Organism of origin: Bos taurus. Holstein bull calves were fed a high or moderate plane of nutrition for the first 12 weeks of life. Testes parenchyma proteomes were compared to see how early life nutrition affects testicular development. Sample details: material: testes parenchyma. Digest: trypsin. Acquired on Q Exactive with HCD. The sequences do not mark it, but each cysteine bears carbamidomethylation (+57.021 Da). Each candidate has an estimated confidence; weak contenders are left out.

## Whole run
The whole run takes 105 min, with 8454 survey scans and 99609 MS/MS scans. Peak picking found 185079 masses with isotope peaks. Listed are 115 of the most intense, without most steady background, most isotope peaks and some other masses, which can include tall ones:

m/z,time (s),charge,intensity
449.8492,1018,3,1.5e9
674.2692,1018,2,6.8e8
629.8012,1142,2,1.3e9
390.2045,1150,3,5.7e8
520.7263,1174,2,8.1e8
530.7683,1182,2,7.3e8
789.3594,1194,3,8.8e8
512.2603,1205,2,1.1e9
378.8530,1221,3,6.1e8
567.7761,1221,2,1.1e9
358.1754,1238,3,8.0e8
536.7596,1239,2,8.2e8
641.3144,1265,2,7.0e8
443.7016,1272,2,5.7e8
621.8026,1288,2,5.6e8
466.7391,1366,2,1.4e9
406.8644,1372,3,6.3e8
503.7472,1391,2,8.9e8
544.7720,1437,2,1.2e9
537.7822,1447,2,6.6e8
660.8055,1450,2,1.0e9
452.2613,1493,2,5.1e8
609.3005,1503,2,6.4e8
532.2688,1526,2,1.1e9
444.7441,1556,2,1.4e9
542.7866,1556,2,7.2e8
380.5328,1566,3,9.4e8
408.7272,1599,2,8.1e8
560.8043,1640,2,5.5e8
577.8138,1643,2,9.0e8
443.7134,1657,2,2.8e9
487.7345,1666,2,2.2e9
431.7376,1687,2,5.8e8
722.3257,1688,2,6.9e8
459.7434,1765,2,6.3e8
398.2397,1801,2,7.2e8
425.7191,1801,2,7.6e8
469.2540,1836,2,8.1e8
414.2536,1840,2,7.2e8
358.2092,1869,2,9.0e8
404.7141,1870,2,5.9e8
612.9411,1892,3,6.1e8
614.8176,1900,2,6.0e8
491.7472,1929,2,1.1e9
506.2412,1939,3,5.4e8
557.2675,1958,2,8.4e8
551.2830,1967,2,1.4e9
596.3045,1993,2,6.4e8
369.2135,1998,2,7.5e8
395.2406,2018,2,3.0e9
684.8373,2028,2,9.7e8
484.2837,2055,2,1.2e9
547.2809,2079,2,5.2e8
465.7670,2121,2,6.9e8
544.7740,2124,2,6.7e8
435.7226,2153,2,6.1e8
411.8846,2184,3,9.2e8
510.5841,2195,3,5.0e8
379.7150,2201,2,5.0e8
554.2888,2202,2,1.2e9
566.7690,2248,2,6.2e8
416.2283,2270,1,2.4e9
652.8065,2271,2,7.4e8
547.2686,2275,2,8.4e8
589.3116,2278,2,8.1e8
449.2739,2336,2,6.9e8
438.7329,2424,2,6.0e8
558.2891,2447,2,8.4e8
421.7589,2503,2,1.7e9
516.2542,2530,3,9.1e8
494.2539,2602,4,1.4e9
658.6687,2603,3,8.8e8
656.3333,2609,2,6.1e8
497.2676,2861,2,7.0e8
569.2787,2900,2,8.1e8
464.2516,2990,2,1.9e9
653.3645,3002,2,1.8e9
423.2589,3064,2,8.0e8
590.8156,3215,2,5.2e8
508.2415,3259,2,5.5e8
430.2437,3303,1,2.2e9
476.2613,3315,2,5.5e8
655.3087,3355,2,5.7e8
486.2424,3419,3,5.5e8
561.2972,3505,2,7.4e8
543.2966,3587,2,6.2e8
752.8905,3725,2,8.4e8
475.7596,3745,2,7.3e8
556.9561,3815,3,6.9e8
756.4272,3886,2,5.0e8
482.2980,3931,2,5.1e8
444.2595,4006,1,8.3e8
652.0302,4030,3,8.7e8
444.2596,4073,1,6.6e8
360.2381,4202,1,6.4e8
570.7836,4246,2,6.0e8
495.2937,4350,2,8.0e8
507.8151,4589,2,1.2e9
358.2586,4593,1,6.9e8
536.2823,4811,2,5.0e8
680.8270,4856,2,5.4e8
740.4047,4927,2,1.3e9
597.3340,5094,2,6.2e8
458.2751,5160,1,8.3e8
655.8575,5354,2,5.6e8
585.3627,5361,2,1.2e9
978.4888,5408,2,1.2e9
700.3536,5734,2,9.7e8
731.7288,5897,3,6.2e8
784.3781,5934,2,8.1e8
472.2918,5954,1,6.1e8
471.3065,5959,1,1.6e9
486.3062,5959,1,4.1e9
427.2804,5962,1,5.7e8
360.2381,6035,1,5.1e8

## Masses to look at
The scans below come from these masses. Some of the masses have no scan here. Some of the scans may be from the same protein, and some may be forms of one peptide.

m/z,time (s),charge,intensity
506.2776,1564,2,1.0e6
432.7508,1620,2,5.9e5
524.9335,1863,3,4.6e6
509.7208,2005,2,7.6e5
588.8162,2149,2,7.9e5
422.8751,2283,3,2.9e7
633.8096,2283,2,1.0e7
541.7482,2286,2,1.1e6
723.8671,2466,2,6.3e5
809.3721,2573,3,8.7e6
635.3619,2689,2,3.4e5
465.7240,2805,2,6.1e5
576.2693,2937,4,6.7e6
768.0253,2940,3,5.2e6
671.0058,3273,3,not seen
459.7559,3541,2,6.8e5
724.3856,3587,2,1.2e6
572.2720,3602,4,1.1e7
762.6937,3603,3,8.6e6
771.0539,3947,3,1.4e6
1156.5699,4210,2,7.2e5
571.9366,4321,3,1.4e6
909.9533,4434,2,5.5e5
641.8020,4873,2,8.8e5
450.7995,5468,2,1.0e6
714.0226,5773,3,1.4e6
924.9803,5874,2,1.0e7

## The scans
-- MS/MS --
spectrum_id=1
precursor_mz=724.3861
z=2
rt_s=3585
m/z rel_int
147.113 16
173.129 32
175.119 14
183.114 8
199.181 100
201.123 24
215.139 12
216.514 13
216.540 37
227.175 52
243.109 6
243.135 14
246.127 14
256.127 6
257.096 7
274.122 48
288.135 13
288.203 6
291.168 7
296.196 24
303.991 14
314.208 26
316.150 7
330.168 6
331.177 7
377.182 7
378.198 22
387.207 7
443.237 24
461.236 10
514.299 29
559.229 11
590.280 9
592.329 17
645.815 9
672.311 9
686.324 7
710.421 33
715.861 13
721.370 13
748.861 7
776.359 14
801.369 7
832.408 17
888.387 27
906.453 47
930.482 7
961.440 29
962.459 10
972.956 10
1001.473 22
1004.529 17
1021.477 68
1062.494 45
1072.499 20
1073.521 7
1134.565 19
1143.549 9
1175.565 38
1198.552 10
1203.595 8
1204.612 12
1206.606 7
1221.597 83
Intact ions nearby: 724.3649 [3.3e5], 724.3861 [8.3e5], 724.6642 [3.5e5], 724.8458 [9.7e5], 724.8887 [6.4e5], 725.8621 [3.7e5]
Labelled peaks: 147.11 y1 +K | 291.17 y3 +GS | 378.20 y4 +S | 592.33 y6 +TL | 721.37 y7 +E | 906.45 y9 +GQ | 1021.48 y10 +D | 1134.57 y11 +L | 1221.60 y12 +S | 227.18 b2 +LL | 314.21 b3 +S | 832.41 y8-NH3 | 1203.60 y12-H2O | 296.20 b3-H2O | 199.18 a2 | 173.13 internal LS-CO | 183.11 internal LS-H2O | 201.12 internal LS | 215.14 internal TL | 316.15 internal SLD
Sequence: LLSLDGQETLSGSK, probability 99%
From: Nuclear RNA export factor 3 (NXF3, Q0II93)
Apparently also in the isolation window: GTFAALSELHCDK (2+), giving 377.18 b4 | 559.23 y4 | 672.31 y5 | 888.39 y7 | 1001.47 y8 | 1143.55 y10

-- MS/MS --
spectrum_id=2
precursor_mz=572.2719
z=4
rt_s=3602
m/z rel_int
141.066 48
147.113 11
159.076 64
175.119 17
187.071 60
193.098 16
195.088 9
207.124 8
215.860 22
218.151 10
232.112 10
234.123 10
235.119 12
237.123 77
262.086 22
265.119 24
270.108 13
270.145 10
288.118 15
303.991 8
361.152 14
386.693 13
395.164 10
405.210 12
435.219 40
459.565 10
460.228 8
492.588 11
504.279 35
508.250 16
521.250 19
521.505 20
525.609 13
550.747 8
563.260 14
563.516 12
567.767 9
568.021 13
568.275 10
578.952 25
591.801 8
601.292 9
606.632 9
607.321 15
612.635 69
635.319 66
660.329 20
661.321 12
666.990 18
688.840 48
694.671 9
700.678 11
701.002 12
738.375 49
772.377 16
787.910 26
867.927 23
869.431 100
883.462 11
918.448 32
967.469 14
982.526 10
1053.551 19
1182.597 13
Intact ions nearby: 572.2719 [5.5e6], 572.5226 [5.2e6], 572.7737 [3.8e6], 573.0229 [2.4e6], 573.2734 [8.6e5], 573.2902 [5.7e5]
Labelled peaks: 175.12 y1 +R | 405.21 y3 +TE | 504.28 y4 +V | 635.32 y5 +M | 772.38 y6 +H | 386.69 y6++ | 869.43 y7 +P | 435.22 y7++ | 1053.55 y9 +AL | 1182.60 y10 +E | 591.80 y10++ | 660.33 y11++ +H | 688.84 y12++ +G | 459.57 y12+++ | 738.38 y13++ +V | 492.59 y13+++ | 787.91 y14++ +V | 525.61 y14+++ | 867.93 y15++ +C | 578.95 y15+++ | 918.45 y16++ +T | 612.64 y16+++ | 666.99 y17+++ +Y | 700.68 y18+++ +T | 187.07 b2 +GE | 288.12 b3 +T | 270.11 b3-H2O | 159.08 a2 | 567.77 parent-H2O++++ | 568.02 parent-NH3++++ | 195.09 internal GH | 207.12 internal PH-CO | 235.12 internal PH | 237.12 internal TY-CO | 262.09 internal TC | 265.12 internal TY | 361.15 internal TCV | 568.28 parent-NH3++++ 13C
Sequence: GETYTCVVGHEALPHMVTER, probability 99%
From: Ig mu chain C region (A0A3Q1M032)

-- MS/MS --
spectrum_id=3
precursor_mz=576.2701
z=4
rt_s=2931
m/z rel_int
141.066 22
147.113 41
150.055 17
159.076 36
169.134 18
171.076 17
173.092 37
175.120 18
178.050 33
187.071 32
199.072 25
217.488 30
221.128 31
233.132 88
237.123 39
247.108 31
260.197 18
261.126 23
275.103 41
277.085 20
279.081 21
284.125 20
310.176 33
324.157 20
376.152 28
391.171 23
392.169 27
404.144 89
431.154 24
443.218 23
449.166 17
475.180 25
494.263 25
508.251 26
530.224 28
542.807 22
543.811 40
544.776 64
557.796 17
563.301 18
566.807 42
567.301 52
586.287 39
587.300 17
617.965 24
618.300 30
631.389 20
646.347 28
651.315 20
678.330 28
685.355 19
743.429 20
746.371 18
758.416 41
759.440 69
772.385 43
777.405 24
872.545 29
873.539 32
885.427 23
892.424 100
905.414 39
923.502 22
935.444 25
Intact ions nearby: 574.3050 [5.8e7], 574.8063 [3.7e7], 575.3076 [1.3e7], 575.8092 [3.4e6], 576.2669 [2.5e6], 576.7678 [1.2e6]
Against scan 2, this peptide measures about 15.99 Da heavier. Shared peaks include scan 2's b2 and y1. Moved by the same mass, divided by the ion's charge: that scan's y5 to 651.32, y7 to 885.43, y7++ to 443.22, y13++ to 746.37, y16+++ to 617.97.
Labelled peaks: 175.12 y1 +R | 651.32 y5 | 885.43 y7 +PH | 443.22 y7++ | 746.37 y13++ | 617.97 y16+++ +TCV | 187.07 b2 +GE | 159.08 a2 | 618.30 y16+++ 13C
Sequence: GETYTCVVGHEALPHM[Oxidation]VTER, probability 90%
From: Ig mu chain C region (A0A3Q1M032)

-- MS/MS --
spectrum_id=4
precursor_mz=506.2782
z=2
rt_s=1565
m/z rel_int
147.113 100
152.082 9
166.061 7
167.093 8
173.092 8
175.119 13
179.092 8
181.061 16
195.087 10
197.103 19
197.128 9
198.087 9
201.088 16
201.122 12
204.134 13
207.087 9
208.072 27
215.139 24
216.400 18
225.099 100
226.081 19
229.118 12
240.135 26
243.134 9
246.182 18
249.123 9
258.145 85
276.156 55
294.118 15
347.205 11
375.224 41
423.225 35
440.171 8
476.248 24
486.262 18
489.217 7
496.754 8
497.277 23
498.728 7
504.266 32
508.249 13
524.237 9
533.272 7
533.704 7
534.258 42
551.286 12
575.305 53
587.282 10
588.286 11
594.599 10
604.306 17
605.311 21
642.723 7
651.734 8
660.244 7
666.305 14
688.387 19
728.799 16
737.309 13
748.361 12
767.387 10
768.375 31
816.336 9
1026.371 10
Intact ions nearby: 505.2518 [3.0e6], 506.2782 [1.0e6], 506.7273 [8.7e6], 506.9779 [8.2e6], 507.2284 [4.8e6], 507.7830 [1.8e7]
Labelled peaks: 147.11 y1 +K | 246.18 y2 +V | 375.22 y3 +E | 201.09 b2 +EA | 748.36 b7-H2O | 173.09 a2 | 497.28 parent-H2O++
Sequence: EASHVLEVK, probability 65% or EKAFLFEK, probability 10% or another sequence or form, probability 25%
The evidence is split between these peptides.
From: Serine/threonine-protein kinase MRCK beta (CDC42BPB, E1BP72), if the peptide is right
Apparently also in the isolation window: ELYQEATR (2+), giving 175.12 y1 | 243.13 b2 | 347.21 y3 | 476.25 y4 | 534.26 b4 | 604.31 y5

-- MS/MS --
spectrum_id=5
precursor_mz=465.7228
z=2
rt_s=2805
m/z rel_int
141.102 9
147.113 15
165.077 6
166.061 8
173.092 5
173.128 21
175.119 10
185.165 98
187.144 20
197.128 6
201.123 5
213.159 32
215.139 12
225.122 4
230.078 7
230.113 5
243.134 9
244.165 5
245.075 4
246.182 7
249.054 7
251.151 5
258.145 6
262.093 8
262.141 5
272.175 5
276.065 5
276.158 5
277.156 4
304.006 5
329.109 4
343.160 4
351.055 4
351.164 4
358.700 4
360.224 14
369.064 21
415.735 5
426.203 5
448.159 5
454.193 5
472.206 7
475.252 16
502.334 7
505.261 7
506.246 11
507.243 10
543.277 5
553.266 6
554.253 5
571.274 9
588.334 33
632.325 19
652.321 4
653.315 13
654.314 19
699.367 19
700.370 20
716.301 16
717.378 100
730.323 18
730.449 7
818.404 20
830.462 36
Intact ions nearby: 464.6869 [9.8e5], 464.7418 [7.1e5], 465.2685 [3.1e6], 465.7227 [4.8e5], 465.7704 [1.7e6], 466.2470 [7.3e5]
Labelled peaks: no assignments
Sequence: no reliable match

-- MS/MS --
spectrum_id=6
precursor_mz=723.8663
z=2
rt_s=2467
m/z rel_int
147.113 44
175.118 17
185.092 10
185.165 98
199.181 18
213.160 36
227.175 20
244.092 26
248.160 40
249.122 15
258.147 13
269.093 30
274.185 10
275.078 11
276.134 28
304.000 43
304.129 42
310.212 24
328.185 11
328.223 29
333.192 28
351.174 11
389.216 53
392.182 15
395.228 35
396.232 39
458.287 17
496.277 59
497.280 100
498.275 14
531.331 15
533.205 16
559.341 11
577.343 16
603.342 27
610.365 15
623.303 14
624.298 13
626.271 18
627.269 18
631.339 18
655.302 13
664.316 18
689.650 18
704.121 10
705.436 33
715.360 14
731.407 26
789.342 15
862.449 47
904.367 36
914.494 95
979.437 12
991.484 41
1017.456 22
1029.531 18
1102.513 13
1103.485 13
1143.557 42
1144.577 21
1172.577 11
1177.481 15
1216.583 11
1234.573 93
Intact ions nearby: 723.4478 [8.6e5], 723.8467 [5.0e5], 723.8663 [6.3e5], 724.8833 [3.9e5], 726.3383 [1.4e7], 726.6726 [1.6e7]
Labelled peaks: 147.11 y1 +K | 389.22 y4 +GGQ | 603.34 y6 +TI | 731.41 y7 +Q | 862.45 y8 +M | 991.48 y9 +E | 1234.57 y11 +DQ | 213.16 b2 +VI | 328.19 b3 +D | 1172.58 b11 | 258.15 y2-NH3 | 1102.51 y10-NH3 | 1216.58 y11-H2O | 185.17 a2 | 715.36 parent-NH3++
Sequence: VIDQEMQTIGGQK, probability 99%
From: Probable proline--tRNA ligase, mitochondrial (PARS2, A0AAA9T877)

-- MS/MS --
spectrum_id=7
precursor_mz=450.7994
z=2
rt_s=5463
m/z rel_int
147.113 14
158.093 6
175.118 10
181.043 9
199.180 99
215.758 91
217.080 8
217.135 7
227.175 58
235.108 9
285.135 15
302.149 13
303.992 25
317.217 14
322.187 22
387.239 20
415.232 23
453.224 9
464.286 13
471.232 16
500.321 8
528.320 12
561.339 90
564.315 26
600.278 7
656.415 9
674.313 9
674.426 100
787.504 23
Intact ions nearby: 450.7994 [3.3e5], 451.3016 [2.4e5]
Labelled peaks: 147.11 y1 +K | 317.22 y3 +GI | 464.29 y4 +F | 561.34 y5 +P | 674.43 y6 +I | 787.50 y7 +I | 227.18 b2 +II | 199.18 a2 | 302.15 internal PFG | 415.23 internal IPFG
Sequence: IIIPFGIK, probability 98%
From: Nuclear RNA export factor 3 (NXF3, Q0II93)

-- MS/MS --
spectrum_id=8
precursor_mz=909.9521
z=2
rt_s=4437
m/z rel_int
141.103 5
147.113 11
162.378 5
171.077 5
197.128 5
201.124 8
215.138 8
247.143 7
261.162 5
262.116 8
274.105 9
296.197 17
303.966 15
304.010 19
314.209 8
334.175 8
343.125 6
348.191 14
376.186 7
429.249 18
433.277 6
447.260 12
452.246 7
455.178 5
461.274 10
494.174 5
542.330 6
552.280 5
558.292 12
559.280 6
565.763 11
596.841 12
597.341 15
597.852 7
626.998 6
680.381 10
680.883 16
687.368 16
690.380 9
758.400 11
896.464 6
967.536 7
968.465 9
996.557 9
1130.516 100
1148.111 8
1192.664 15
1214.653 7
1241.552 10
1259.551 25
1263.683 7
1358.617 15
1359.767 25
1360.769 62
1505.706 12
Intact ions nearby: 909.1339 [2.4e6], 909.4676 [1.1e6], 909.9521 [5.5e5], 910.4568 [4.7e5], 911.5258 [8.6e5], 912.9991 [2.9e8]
Labelled peaks: 147.11 y1 +K | 687.37 y6 | 758.40 y7 +A | 1130.52 y10 +PCD | 565.76 y10++ | 1259.55 y11 +E | 1505.71 y13 +FV | 201.12 b2 +IS | 314.21 b3 +I | 461.27 b4 +F | 1358.62 b12 | 1241.55 y11-H2O | 296.20 b3-H2O | 542.33 b5-H2O | 348.19 internal SIF | 376.19 internal FVE | 447.26 internal SIFV
Sequence: ISIFVEPCDAPESVQK, probability 99%
From: Nuclear RNA export factor 3 (NXF3, Q0II93) (or a close relative)

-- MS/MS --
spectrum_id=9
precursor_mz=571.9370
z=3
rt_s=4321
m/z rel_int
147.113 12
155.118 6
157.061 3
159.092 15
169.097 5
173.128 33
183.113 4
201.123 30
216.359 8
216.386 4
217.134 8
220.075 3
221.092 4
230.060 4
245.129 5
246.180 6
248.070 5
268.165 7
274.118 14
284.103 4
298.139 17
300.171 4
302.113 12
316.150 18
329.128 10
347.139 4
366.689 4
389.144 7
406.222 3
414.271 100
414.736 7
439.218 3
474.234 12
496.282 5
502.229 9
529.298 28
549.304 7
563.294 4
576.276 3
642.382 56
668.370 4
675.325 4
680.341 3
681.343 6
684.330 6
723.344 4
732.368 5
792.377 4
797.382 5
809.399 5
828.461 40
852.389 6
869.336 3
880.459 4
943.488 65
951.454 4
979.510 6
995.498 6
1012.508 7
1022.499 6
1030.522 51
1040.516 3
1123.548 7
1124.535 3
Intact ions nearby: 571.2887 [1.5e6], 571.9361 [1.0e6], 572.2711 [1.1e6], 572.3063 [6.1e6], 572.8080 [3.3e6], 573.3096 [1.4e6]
Labelled peaks: 147.11 y1 +K | 439.22 y3 +YE | 576.28 y4 +H | 723.34 y5 +F | 852.39 y6 +E | 951.45 y7 +V | 1022.50 y8 +A | 1123.55 y9 +T | 684.33 y11++ +PF | 248.07 b2 +CS | 347.14 b3 +V | 675.33 y11-H2O++ | 230.06 b2-H2O | 329.13 b3-H2O | 220.08 a2
Sequence: CSVPFTAVEFHYEK, probability 90%
From: Nuclear RNA export factor 3 (NXF3, Q0II93)

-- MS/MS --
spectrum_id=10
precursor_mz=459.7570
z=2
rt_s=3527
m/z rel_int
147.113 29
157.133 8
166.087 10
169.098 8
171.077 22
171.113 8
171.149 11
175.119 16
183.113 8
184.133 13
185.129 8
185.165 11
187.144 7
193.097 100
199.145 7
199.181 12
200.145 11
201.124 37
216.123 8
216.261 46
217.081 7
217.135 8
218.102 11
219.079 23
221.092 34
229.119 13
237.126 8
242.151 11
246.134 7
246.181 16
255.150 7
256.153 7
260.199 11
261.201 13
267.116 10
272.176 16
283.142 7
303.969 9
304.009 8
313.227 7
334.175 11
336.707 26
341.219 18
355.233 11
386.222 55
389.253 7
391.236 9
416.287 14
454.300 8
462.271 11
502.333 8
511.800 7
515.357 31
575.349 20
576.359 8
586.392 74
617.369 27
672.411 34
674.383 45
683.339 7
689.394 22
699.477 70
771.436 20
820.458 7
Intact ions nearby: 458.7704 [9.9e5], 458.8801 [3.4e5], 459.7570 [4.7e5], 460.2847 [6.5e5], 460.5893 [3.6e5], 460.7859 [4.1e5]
Labelled peaks: 175.12 y1 +R | 389.25 y3 +IT | 502.33 y4 +L | 617.37 y5 +D | 674.38 y6 +G | 771.44 y7 +P | 386.22 y7++ | 217.14 a2
Sequence: FPGDLITR, probability 98%
From: Nuclear RNA export factor 3 (NXF3, Q0II93)
Apparently also in the isolation window: GYLAVAVVK (2+), giving 147.11 y1 | 221.09 b2 | 246.18 y2 | 334.18 b3 | 416.29 y4 | 515.36 y5 | 586.39 y6 | 699.48 y7

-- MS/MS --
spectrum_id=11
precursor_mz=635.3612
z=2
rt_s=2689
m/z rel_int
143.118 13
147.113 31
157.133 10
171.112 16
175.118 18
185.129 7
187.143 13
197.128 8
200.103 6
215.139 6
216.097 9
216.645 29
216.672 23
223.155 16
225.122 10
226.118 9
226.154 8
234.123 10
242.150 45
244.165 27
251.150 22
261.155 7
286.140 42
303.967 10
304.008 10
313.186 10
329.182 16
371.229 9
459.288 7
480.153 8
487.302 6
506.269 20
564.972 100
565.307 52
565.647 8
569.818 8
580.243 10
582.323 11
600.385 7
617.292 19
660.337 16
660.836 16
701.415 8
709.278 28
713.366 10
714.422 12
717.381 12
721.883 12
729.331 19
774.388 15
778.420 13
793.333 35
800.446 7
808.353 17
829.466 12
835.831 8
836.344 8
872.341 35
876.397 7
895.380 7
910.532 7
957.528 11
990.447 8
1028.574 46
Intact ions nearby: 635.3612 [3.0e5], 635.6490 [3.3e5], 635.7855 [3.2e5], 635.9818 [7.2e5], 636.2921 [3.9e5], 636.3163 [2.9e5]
Labelled peaks: 147.11 y1 +K | 459.29 y4 +LQA | 701.42 y6 +EL | 829.47 y7 +Q | 957.53 y8 +Q | 1028.57 y9 +A | 242.15 b2 +LQ | 313.19 b3 +A | 329.18 y3-NH3 | 506.27 y9-NH3++ | 569.82 y10-H2O++ | 225.12 b2-NH3
Sequence: LQAQQELLQAK, probability 99%
From: Tyrosine-protein kinase (FES, Q5E9H3)

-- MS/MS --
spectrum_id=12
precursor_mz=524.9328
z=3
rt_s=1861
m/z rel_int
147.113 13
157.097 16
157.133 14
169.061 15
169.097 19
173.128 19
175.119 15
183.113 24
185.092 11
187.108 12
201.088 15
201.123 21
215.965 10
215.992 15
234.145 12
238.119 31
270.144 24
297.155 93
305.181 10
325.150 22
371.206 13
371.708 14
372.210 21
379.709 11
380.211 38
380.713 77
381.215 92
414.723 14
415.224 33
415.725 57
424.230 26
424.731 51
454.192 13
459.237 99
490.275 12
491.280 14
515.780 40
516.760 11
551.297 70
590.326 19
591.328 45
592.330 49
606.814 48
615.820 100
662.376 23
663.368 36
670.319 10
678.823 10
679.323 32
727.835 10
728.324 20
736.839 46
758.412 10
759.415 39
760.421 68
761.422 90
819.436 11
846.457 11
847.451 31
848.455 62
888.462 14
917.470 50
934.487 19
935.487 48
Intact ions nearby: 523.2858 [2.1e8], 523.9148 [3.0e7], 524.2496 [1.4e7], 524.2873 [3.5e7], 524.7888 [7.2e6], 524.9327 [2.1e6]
Labelled peaks: 147.11 y1 +K | 234.15 y2 +S | 305.18 y3 +A | 917.47 y8 | 459.24 y8++ | 515.78 y9++ +L | 551.30 y10++ +A | 615.82 y11++ +E | 606.81 y11-H2O++ | 169.06 b2-H2O | 325.15 b4-H2O | 454.19 b5-H2O
Sequence: EGGVEALPTREEASK, probability 99%
From: PNMA family member 6F (PNMA6E, A0AAA9SVM0)

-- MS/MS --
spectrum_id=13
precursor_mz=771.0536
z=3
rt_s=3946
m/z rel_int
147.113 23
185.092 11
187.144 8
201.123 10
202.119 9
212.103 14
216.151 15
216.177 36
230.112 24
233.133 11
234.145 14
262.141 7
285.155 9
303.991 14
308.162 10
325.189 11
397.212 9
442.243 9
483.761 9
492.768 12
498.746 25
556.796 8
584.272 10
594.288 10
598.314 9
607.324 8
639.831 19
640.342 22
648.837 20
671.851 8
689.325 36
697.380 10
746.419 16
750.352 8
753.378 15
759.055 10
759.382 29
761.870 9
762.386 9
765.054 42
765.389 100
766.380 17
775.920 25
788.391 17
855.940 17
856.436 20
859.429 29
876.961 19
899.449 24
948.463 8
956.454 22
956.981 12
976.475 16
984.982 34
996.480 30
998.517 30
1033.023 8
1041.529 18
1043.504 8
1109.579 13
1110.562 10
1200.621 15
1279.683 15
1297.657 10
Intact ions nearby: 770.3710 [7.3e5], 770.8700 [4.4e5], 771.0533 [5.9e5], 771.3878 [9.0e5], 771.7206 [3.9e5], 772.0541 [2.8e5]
Labelled peaks: 147.11 y1 +K | 262.14 y2 +D | 689.33 y6 | 788.39 y7 +V | 859.43 y8 +A | 996.48 y9 +H | 498.75 y9++ | 1109.58 y10 +I | 1279.68 y12 +GL | 640.34 y12++ | 775.92 y15++ +GTI | 855.94 y16++ +C | 899.45 y17++ +S | 956.45 y18++ +N | 984.98 y19++ +G | 1041.53 y20++ +I | 230.11 b2 +QT | 762.39 b15++ | 976.48 y19-NH3++ | 1033.02 y20-NH3++ | 212.10 b2-H2O | 325.19 b3-H2O | 584.27 b6-NH3 | 1297.66 b13-H2O | 753.38 b15-H2O++ | 202.12 a2 | 765.05 parent-H2O+++ | 765.39 parent-NH3+++ | 285.16 internal IGN | 856.44 y16++ 13C
Sequence: QTIGNSCGTIGLIHAVANNQDK, probability 99%
From: Ubiquitin carboxyl-terminal hydrolase isozyme L1 (UCHL1, P23356)

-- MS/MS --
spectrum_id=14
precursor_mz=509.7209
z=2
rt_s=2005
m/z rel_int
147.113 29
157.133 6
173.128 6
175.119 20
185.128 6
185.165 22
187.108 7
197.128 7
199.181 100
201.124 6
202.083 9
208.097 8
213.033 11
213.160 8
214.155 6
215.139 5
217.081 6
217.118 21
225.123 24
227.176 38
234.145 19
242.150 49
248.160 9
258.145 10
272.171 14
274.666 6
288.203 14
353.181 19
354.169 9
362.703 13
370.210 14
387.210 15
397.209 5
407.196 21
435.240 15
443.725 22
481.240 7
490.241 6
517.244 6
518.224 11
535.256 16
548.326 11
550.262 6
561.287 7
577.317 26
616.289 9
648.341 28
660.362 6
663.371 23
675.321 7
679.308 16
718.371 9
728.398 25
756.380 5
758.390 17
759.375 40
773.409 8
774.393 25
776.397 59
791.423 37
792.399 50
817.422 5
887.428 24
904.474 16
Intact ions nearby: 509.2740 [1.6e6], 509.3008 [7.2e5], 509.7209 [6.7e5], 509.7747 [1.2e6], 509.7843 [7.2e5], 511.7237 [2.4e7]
Labelled peaks: no assignments
Sequence: no confident match

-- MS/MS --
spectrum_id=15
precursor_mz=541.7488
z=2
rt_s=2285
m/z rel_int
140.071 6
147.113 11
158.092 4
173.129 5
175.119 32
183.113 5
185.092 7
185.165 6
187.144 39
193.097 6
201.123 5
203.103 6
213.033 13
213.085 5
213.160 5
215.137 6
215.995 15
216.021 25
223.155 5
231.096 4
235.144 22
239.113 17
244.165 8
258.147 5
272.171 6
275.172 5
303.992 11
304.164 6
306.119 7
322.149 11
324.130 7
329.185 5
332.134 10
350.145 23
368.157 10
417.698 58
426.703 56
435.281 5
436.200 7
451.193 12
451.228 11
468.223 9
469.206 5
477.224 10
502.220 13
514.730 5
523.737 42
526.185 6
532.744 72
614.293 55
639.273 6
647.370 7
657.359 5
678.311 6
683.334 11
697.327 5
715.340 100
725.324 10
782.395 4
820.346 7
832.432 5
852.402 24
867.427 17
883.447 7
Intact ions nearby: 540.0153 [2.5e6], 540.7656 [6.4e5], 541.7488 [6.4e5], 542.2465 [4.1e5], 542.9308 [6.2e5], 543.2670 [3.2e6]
Labelled peaks: 175.12 y1 +R | 304.16 y2 +E | 451.23 y3 +F | 614.29 y4 +Y | 715.34 y5 +T | 852.40 y6 +H | 426.70 y6++ | 477.22 y7++ +T | 231.10 b2 +ET | 368.16 b3 +H | 469.21 b4 +T | 158.09 y1-NH3 | 697.33 y5-H2O | 417.70 y6-H2O++ | 468.22 y7-H2O++ | 213.09 b2-H2O | 350.15 b3-H2O | 451.19 b4-H2O | 203.10 a2 | 532.74 parent-H2O++ | 239.11 internal TH
Sequence: ETHTYFER, probability 99%
From: Ig mu chain C region (A0A3Q1M032)

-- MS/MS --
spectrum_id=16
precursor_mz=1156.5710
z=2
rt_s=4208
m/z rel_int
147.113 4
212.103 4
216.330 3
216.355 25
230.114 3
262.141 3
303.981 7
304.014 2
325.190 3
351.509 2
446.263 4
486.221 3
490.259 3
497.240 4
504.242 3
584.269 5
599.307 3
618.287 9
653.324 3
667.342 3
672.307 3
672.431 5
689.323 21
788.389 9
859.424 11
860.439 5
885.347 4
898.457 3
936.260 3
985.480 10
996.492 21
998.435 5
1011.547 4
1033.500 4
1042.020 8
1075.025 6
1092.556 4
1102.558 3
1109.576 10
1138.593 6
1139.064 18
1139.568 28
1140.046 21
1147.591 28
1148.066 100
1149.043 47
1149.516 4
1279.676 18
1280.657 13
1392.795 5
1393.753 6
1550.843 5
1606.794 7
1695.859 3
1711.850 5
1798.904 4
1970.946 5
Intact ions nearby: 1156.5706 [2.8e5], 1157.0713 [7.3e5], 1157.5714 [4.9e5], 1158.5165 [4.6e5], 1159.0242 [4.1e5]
Labelled peaks: no assignments
Sequence: no reliable match

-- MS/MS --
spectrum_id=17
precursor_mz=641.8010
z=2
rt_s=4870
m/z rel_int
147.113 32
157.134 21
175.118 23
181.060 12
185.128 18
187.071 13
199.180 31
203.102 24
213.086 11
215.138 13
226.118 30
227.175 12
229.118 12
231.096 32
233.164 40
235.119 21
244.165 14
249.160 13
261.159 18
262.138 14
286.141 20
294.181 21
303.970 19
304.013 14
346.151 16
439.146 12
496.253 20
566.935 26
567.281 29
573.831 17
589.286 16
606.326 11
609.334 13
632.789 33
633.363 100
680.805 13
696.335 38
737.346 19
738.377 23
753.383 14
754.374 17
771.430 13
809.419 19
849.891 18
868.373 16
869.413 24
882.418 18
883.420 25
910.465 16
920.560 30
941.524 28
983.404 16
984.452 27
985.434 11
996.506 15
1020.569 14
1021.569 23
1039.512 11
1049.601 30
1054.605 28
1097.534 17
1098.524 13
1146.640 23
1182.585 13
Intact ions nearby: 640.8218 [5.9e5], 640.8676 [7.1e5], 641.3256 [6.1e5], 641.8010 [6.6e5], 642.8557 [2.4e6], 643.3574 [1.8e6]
Labelled peaks: 147.11 y1 +K | 294.18 y2 +F | 696.34 y5 +ESW | 809.42 y6 +L | 910.47 y7 +T | 1039.51 y8 +E | 632.79 parent-H2O++
Sequence: QDETLESWFK, probability 90%
From: Nuclear RNA export factor 3 (NXF3, Q0II93)
Apparently also in the isolation window: LALDMEISAYR (2+), giving 175.12 y1 | 185.13 b2 | 496.25 y4 | 609.33 y5 | 738.38 y6 | 869.41 y7 | 1097.53 y9

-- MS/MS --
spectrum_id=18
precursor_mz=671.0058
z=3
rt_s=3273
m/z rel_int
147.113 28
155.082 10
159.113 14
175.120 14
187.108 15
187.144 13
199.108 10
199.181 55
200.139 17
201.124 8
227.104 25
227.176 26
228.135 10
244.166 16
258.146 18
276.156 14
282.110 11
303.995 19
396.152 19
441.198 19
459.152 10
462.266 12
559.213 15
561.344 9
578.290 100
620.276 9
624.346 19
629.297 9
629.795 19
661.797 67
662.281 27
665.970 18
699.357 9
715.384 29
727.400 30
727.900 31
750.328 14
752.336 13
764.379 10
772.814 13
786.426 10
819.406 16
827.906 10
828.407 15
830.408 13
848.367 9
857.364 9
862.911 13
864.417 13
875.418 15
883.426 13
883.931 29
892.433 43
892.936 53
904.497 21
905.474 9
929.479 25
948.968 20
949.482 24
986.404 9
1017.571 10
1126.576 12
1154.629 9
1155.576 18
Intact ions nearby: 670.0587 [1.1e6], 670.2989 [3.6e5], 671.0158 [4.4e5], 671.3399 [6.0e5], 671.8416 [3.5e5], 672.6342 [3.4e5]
Labelled peaks: 175.12 y1 +R | 462.27 y4 +SSL | 561.34 y5 +V | 904.50 y8 +NQT | 1017.57 y9 +L | 1154.63 y10 +H | 764.38 y13++ +EN[Deamidated]E | 828.41 y14++ +Q | 892.94 y15++ +E | 949.48 y16++ +L | 227.18 b2 +IL | 819.41 y14-H2O++ | 883.93 y15-H2O++ | 199.18 a2
Sequence: ILEQEN[Deamidated]EHLNQTVSSLR, probability 65% or ILEQ[Deamidated]ENEHLNQTVSSLR, probability 25%
The fragments leave the site open.
From: Coiled-coil domain containing 88A (CCDC88A, F1MAY4)

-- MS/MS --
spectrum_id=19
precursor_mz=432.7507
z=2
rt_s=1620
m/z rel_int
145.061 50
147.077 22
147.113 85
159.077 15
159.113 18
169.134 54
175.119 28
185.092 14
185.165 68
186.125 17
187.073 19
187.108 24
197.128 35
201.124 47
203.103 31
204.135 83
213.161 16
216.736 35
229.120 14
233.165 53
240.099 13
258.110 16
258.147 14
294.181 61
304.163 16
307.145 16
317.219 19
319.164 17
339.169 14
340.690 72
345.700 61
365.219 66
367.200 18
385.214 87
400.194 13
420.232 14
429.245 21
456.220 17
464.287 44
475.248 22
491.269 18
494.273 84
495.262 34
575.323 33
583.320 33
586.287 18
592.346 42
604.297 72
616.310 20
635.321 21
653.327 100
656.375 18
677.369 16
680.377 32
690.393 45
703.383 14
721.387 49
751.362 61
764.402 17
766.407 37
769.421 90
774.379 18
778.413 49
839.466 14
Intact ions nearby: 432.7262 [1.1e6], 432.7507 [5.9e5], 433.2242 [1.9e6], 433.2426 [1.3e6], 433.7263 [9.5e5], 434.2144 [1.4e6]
Labelled peaks: 147.11 y1 +K | 204.14 y2 +G | 680.38 y7 | 340.69 y7++ | 186.13 y2-H2O | 187.11 y2-NH3
Sequence: AIGKGSFGK, probability 70% or another sequence or form, probability 30%
From: Serine/threonine-protein kinase 32C (STK32C, A0AAA9SK84), if the peptide is right
Apparently also in the isolation window: SGEQVAFK (2+), giving 145.06 b2 | 294.18 y2 | 365.22 y3 | 464.29 y4 | 592.35 y5 | 721.39 y6 | 778.41 y7

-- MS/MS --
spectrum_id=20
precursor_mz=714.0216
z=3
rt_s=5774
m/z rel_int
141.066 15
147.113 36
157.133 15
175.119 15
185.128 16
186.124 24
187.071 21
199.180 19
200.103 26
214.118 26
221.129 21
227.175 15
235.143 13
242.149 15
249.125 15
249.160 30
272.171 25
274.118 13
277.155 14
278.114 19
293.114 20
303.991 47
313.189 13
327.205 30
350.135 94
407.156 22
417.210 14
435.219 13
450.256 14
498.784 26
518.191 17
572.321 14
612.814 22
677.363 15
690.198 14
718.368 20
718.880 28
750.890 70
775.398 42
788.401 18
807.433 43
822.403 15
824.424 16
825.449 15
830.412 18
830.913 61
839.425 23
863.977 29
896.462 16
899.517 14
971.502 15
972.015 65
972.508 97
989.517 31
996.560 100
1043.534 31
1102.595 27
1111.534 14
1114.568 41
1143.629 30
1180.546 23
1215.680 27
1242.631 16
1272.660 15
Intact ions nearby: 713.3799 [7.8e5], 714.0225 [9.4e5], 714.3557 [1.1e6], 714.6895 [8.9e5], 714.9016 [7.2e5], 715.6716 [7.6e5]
Labelled peaks: 147.11 y1 +K | 899.52 y7 | 450.26 y7++ | 996.56 y8 +P | 498.78 y8++ | 1143.63 y9 +F | 572.32 y9++ | 1272.66 y10 +E | 718.37 y11++ +Y | 775.40 y12++ +N | 839.43 y13++ +Q | 187.07 b2 +AD | 350.14 b3 +Y | 830.41 y13-H2O++ | 830.91 y13-NH3++ | 407.16 internal NYE
Sequence: ADYLQNYEFPHLQNFIK, probability 99%
From: Bis(5'-adenosyl)-triphosphatase ENPP4 (ENPP4, A2VDP5)
Apparently also in the isolation window: AIQAAFFYLEPR (2+), giving 175.12 y1 | 185.13 b2 | 272.17 y2 | 313.19 b3 | 677.36 y5 | 824.42 y6 | 971.50 y7

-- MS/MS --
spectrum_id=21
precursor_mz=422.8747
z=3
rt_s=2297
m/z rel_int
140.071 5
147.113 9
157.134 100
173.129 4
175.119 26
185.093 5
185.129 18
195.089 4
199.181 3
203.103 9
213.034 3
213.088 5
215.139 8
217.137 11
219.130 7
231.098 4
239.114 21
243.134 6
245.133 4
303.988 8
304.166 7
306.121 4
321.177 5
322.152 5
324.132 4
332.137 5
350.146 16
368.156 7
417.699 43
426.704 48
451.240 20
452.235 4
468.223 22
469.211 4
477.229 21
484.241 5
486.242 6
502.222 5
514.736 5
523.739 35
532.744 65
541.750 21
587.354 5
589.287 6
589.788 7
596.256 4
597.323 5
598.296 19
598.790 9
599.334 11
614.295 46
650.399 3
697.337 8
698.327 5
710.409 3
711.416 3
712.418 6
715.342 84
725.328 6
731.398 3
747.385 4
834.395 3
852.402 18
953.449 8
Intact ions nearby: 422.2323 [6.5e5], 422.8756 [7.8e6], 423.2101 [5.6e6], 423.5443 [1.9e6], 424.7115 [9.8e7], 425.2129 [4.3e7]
Against scan 15, the neutral mass is about 184.12 Da heavier. Shared peaks include that scan's y1, y2, y4, y5, y6, y6++ and y7++.
Labelled peaks: 175.12 y1 +R | 304.17 y2 +E | 614.30 y4 +YF | 715.34 y5 +T | 852.40 y6 +H | 426.70 y6++ | 953.45 y7 +T | 477.23 y7++ | 541.75 y8++ +E | 598.30 y9++ +L | 185.13 b2 +AL | 697.34 y5-H2O | 834.40 y6-H2O | 417.70 y6-H2O++ | 468.22 y7-H2O++ | 532.74 y8-H2O++ | 589.29 y9-H2O++ | 157.13 a2 | 203.10 internal ET-CO | 213.09 internal ET-H2O | 215.14 internal LE-CO | 231.10 internal ET | 239.11 internal TH | 243.13 internal LE | 350.15 internal ETH-H2O | 368.16 internal ETH | 589.79 y9-H2O++ 13C
Sequence: ALETHTYFER, probability 99%
From: Ig mu chain C region (A0A3Q1M032)

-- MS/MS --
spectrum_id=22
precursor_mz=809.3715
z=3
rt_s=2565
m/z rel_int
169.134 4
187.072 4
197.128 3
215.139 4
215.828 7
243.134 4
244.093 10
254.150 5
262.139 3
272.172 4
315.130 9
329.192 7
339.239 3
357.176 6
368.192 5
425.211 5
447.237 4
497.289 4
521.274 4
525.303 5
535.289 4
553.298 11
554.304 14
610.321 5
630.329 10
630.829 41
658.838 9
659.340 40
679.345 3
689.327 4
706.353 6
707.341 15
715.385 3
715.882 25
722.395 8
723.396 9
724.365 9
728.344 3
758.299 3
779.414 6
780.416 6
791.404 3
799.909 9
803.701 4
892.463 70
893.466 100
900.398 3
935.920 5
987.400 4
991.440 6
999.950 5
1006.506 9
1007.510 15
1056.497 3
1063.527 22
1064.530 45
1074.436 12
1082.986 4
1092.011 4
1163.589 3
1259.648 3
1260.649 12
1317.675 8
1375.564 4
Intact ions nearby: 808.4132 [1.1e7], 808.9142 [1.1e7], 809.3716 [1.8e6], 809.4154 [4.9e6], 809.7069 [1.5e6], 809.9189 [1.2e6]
Labelled peaks: 262.14 y2 +DK | 900.40 y16++ | 935.92 y17++ +A | 999.95 y18++ +Q | 1056.50 y19++ +I | 1092.01 y20++ +A | 728.34 y20+++ | 244.09 b2 +NE | 315.13 b3 +A | 1082.99 b20++ | 991.44 y18-NH3++ | 803.70 parent-NH3+++
Sequence: NEAIQAAHDAVAQ[Deamidated]EGQCRVDDK, probability 30% or NEAIQAAHDAVAQEGQ[Deamidated]CRVDDK, probability 30% or another sequence or form, probability 40%
The fragments leave the site open.
From: Ubiquitin carboxyl-terminal hydrolase isozyme L1 (UCHL1, P23356), if the peptide is right

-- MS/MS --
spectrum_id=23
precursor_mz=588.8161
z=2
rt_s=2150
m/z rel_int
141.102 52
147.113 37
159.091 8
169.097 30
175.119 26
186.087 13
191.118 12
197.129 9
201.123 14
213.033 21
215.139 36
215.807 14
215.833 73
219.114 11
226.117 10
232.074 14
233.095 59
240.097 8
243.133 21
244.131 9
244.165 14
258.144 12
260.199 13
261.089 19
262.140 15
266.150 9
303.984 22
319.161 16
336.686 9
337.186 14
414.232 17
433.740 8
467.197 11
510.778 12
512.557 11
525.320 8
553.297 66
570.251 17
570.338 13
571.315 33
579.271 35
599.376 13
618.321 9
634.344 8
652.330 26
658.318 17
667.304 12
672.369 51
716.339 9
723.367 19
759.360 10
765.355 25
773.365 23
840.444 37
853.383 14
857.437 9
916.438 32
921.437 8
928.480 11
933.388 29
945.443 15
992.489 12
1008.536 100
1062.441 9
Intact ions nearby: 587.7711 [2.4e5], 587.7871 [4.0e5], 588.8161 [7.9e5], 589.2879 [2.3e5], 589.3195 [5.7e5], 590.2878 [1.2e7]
Labelled peaks: 147.11 y1 +K | 840.44 y8 | 1008.54 y10 +PA | 553.30 y11++ +P | 169.10 b2 +AP | 266.15 b3 +P | 337.19 b4 +A | 258.14 y2-H2O | 141.10 a2
Sequence: APPAPEALGPEK, probability 90%
From: Scavenger receptor class F member 2 (SCARF2, E1B9M8)

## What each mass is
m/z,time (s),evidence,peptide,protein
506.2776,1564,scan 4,EASHVLEVK (uncertain),"CDC42BPB, if the peptide is right"
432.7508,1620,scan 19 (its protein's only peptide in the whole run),AIGKGSFGK (uncertain),"STK32C, if the peptide is right (rests on one peptide)"
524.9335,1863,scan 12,EGGVEALPTREEASK,PNMA6E
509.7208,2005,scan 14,unknown,-
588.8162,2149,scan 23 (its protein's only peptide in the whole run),APPAPEALGPEK,SCARF2 (rests on one peptide)
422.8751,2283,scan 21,ALETHTYFER,Ig mu chain C region (A0A3Q1M032)
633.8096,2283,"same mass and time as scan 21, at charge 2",ALETHTYFER,Ig mu chain C region (A0A3Q1M032)
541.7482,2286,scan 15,ETHTYFER,Ig mu chain C region (A0A3Q1M032)
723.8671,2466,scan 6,VIDQEMQTIGGQK,PARS2
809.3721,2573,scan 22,NEAIQAAHDAVAQ[Deamidated]EGQCRVDDK (only a guess),"UCHL1, if the peptide is right"
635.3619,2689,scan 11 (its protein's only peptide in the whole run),LQAQQELLQAK,FES (rests on one peptide)
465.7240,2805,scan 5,unknown,-
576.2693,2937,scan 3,GETYTCVVGHEALPHM[Oxidation]VTER,Ig mu chain C region (A0A3Q1M032)
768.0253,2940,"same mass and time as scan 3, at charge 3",GETYTCVVGHEALPHM[Oxidation]VTER,Ig mu chain C region (A0A3Q1M032)
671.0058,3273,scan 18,ILEQEN[Deamidated]EHLNQTVSSLR (site uncertain),CCDC88A
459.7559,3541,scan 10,FPGDLITR,NXF3
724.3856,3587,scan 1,LLSLDGQETLSGSK,NXF3
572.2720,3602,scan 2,GETYTCVVGHEALPHMVTER,Ig mu chain C region (A0A3Q1M032)
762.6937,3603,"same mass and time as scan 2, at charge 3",GETYTCVVGHEALPHMVTER,Ig mu chain C region (A0A3Q1M032)
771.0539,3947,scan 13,QTIGNSCGTIGLIHAVANNQDK,UCHL1
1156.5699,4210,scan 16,unknown,-
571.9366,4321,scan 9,CSVPFTAVEFHYEK,NXF3
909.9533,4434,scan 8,ISIFVEPCDAPESVQK,NXF3 (or a close relative)
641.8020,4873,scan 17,QDETLESWFK,NXF3
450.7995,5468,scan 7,IIIPFGIK,NXF3
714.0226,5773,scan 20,ADYLQNYEFPHLQNFIK,ENPP4
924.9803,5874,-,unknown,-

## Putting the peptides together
- Scans 1, 7, 8, 9, 10 and 17: 6 peptides of Nuclear RNA export factor 3 (NXF3, Q0II93). These scans cover residues 94-111, 125-138, 169-184, 196-203 and 310-323 of its 529 residues. 1 of the peptides could also come from a close relative.
- Scans 2, 3, 15 and 21: 3 peptides of Ig mu chain C region (A0A3Q1M032). These scans cover residues 317-326 and 458-477 of its 503 residues.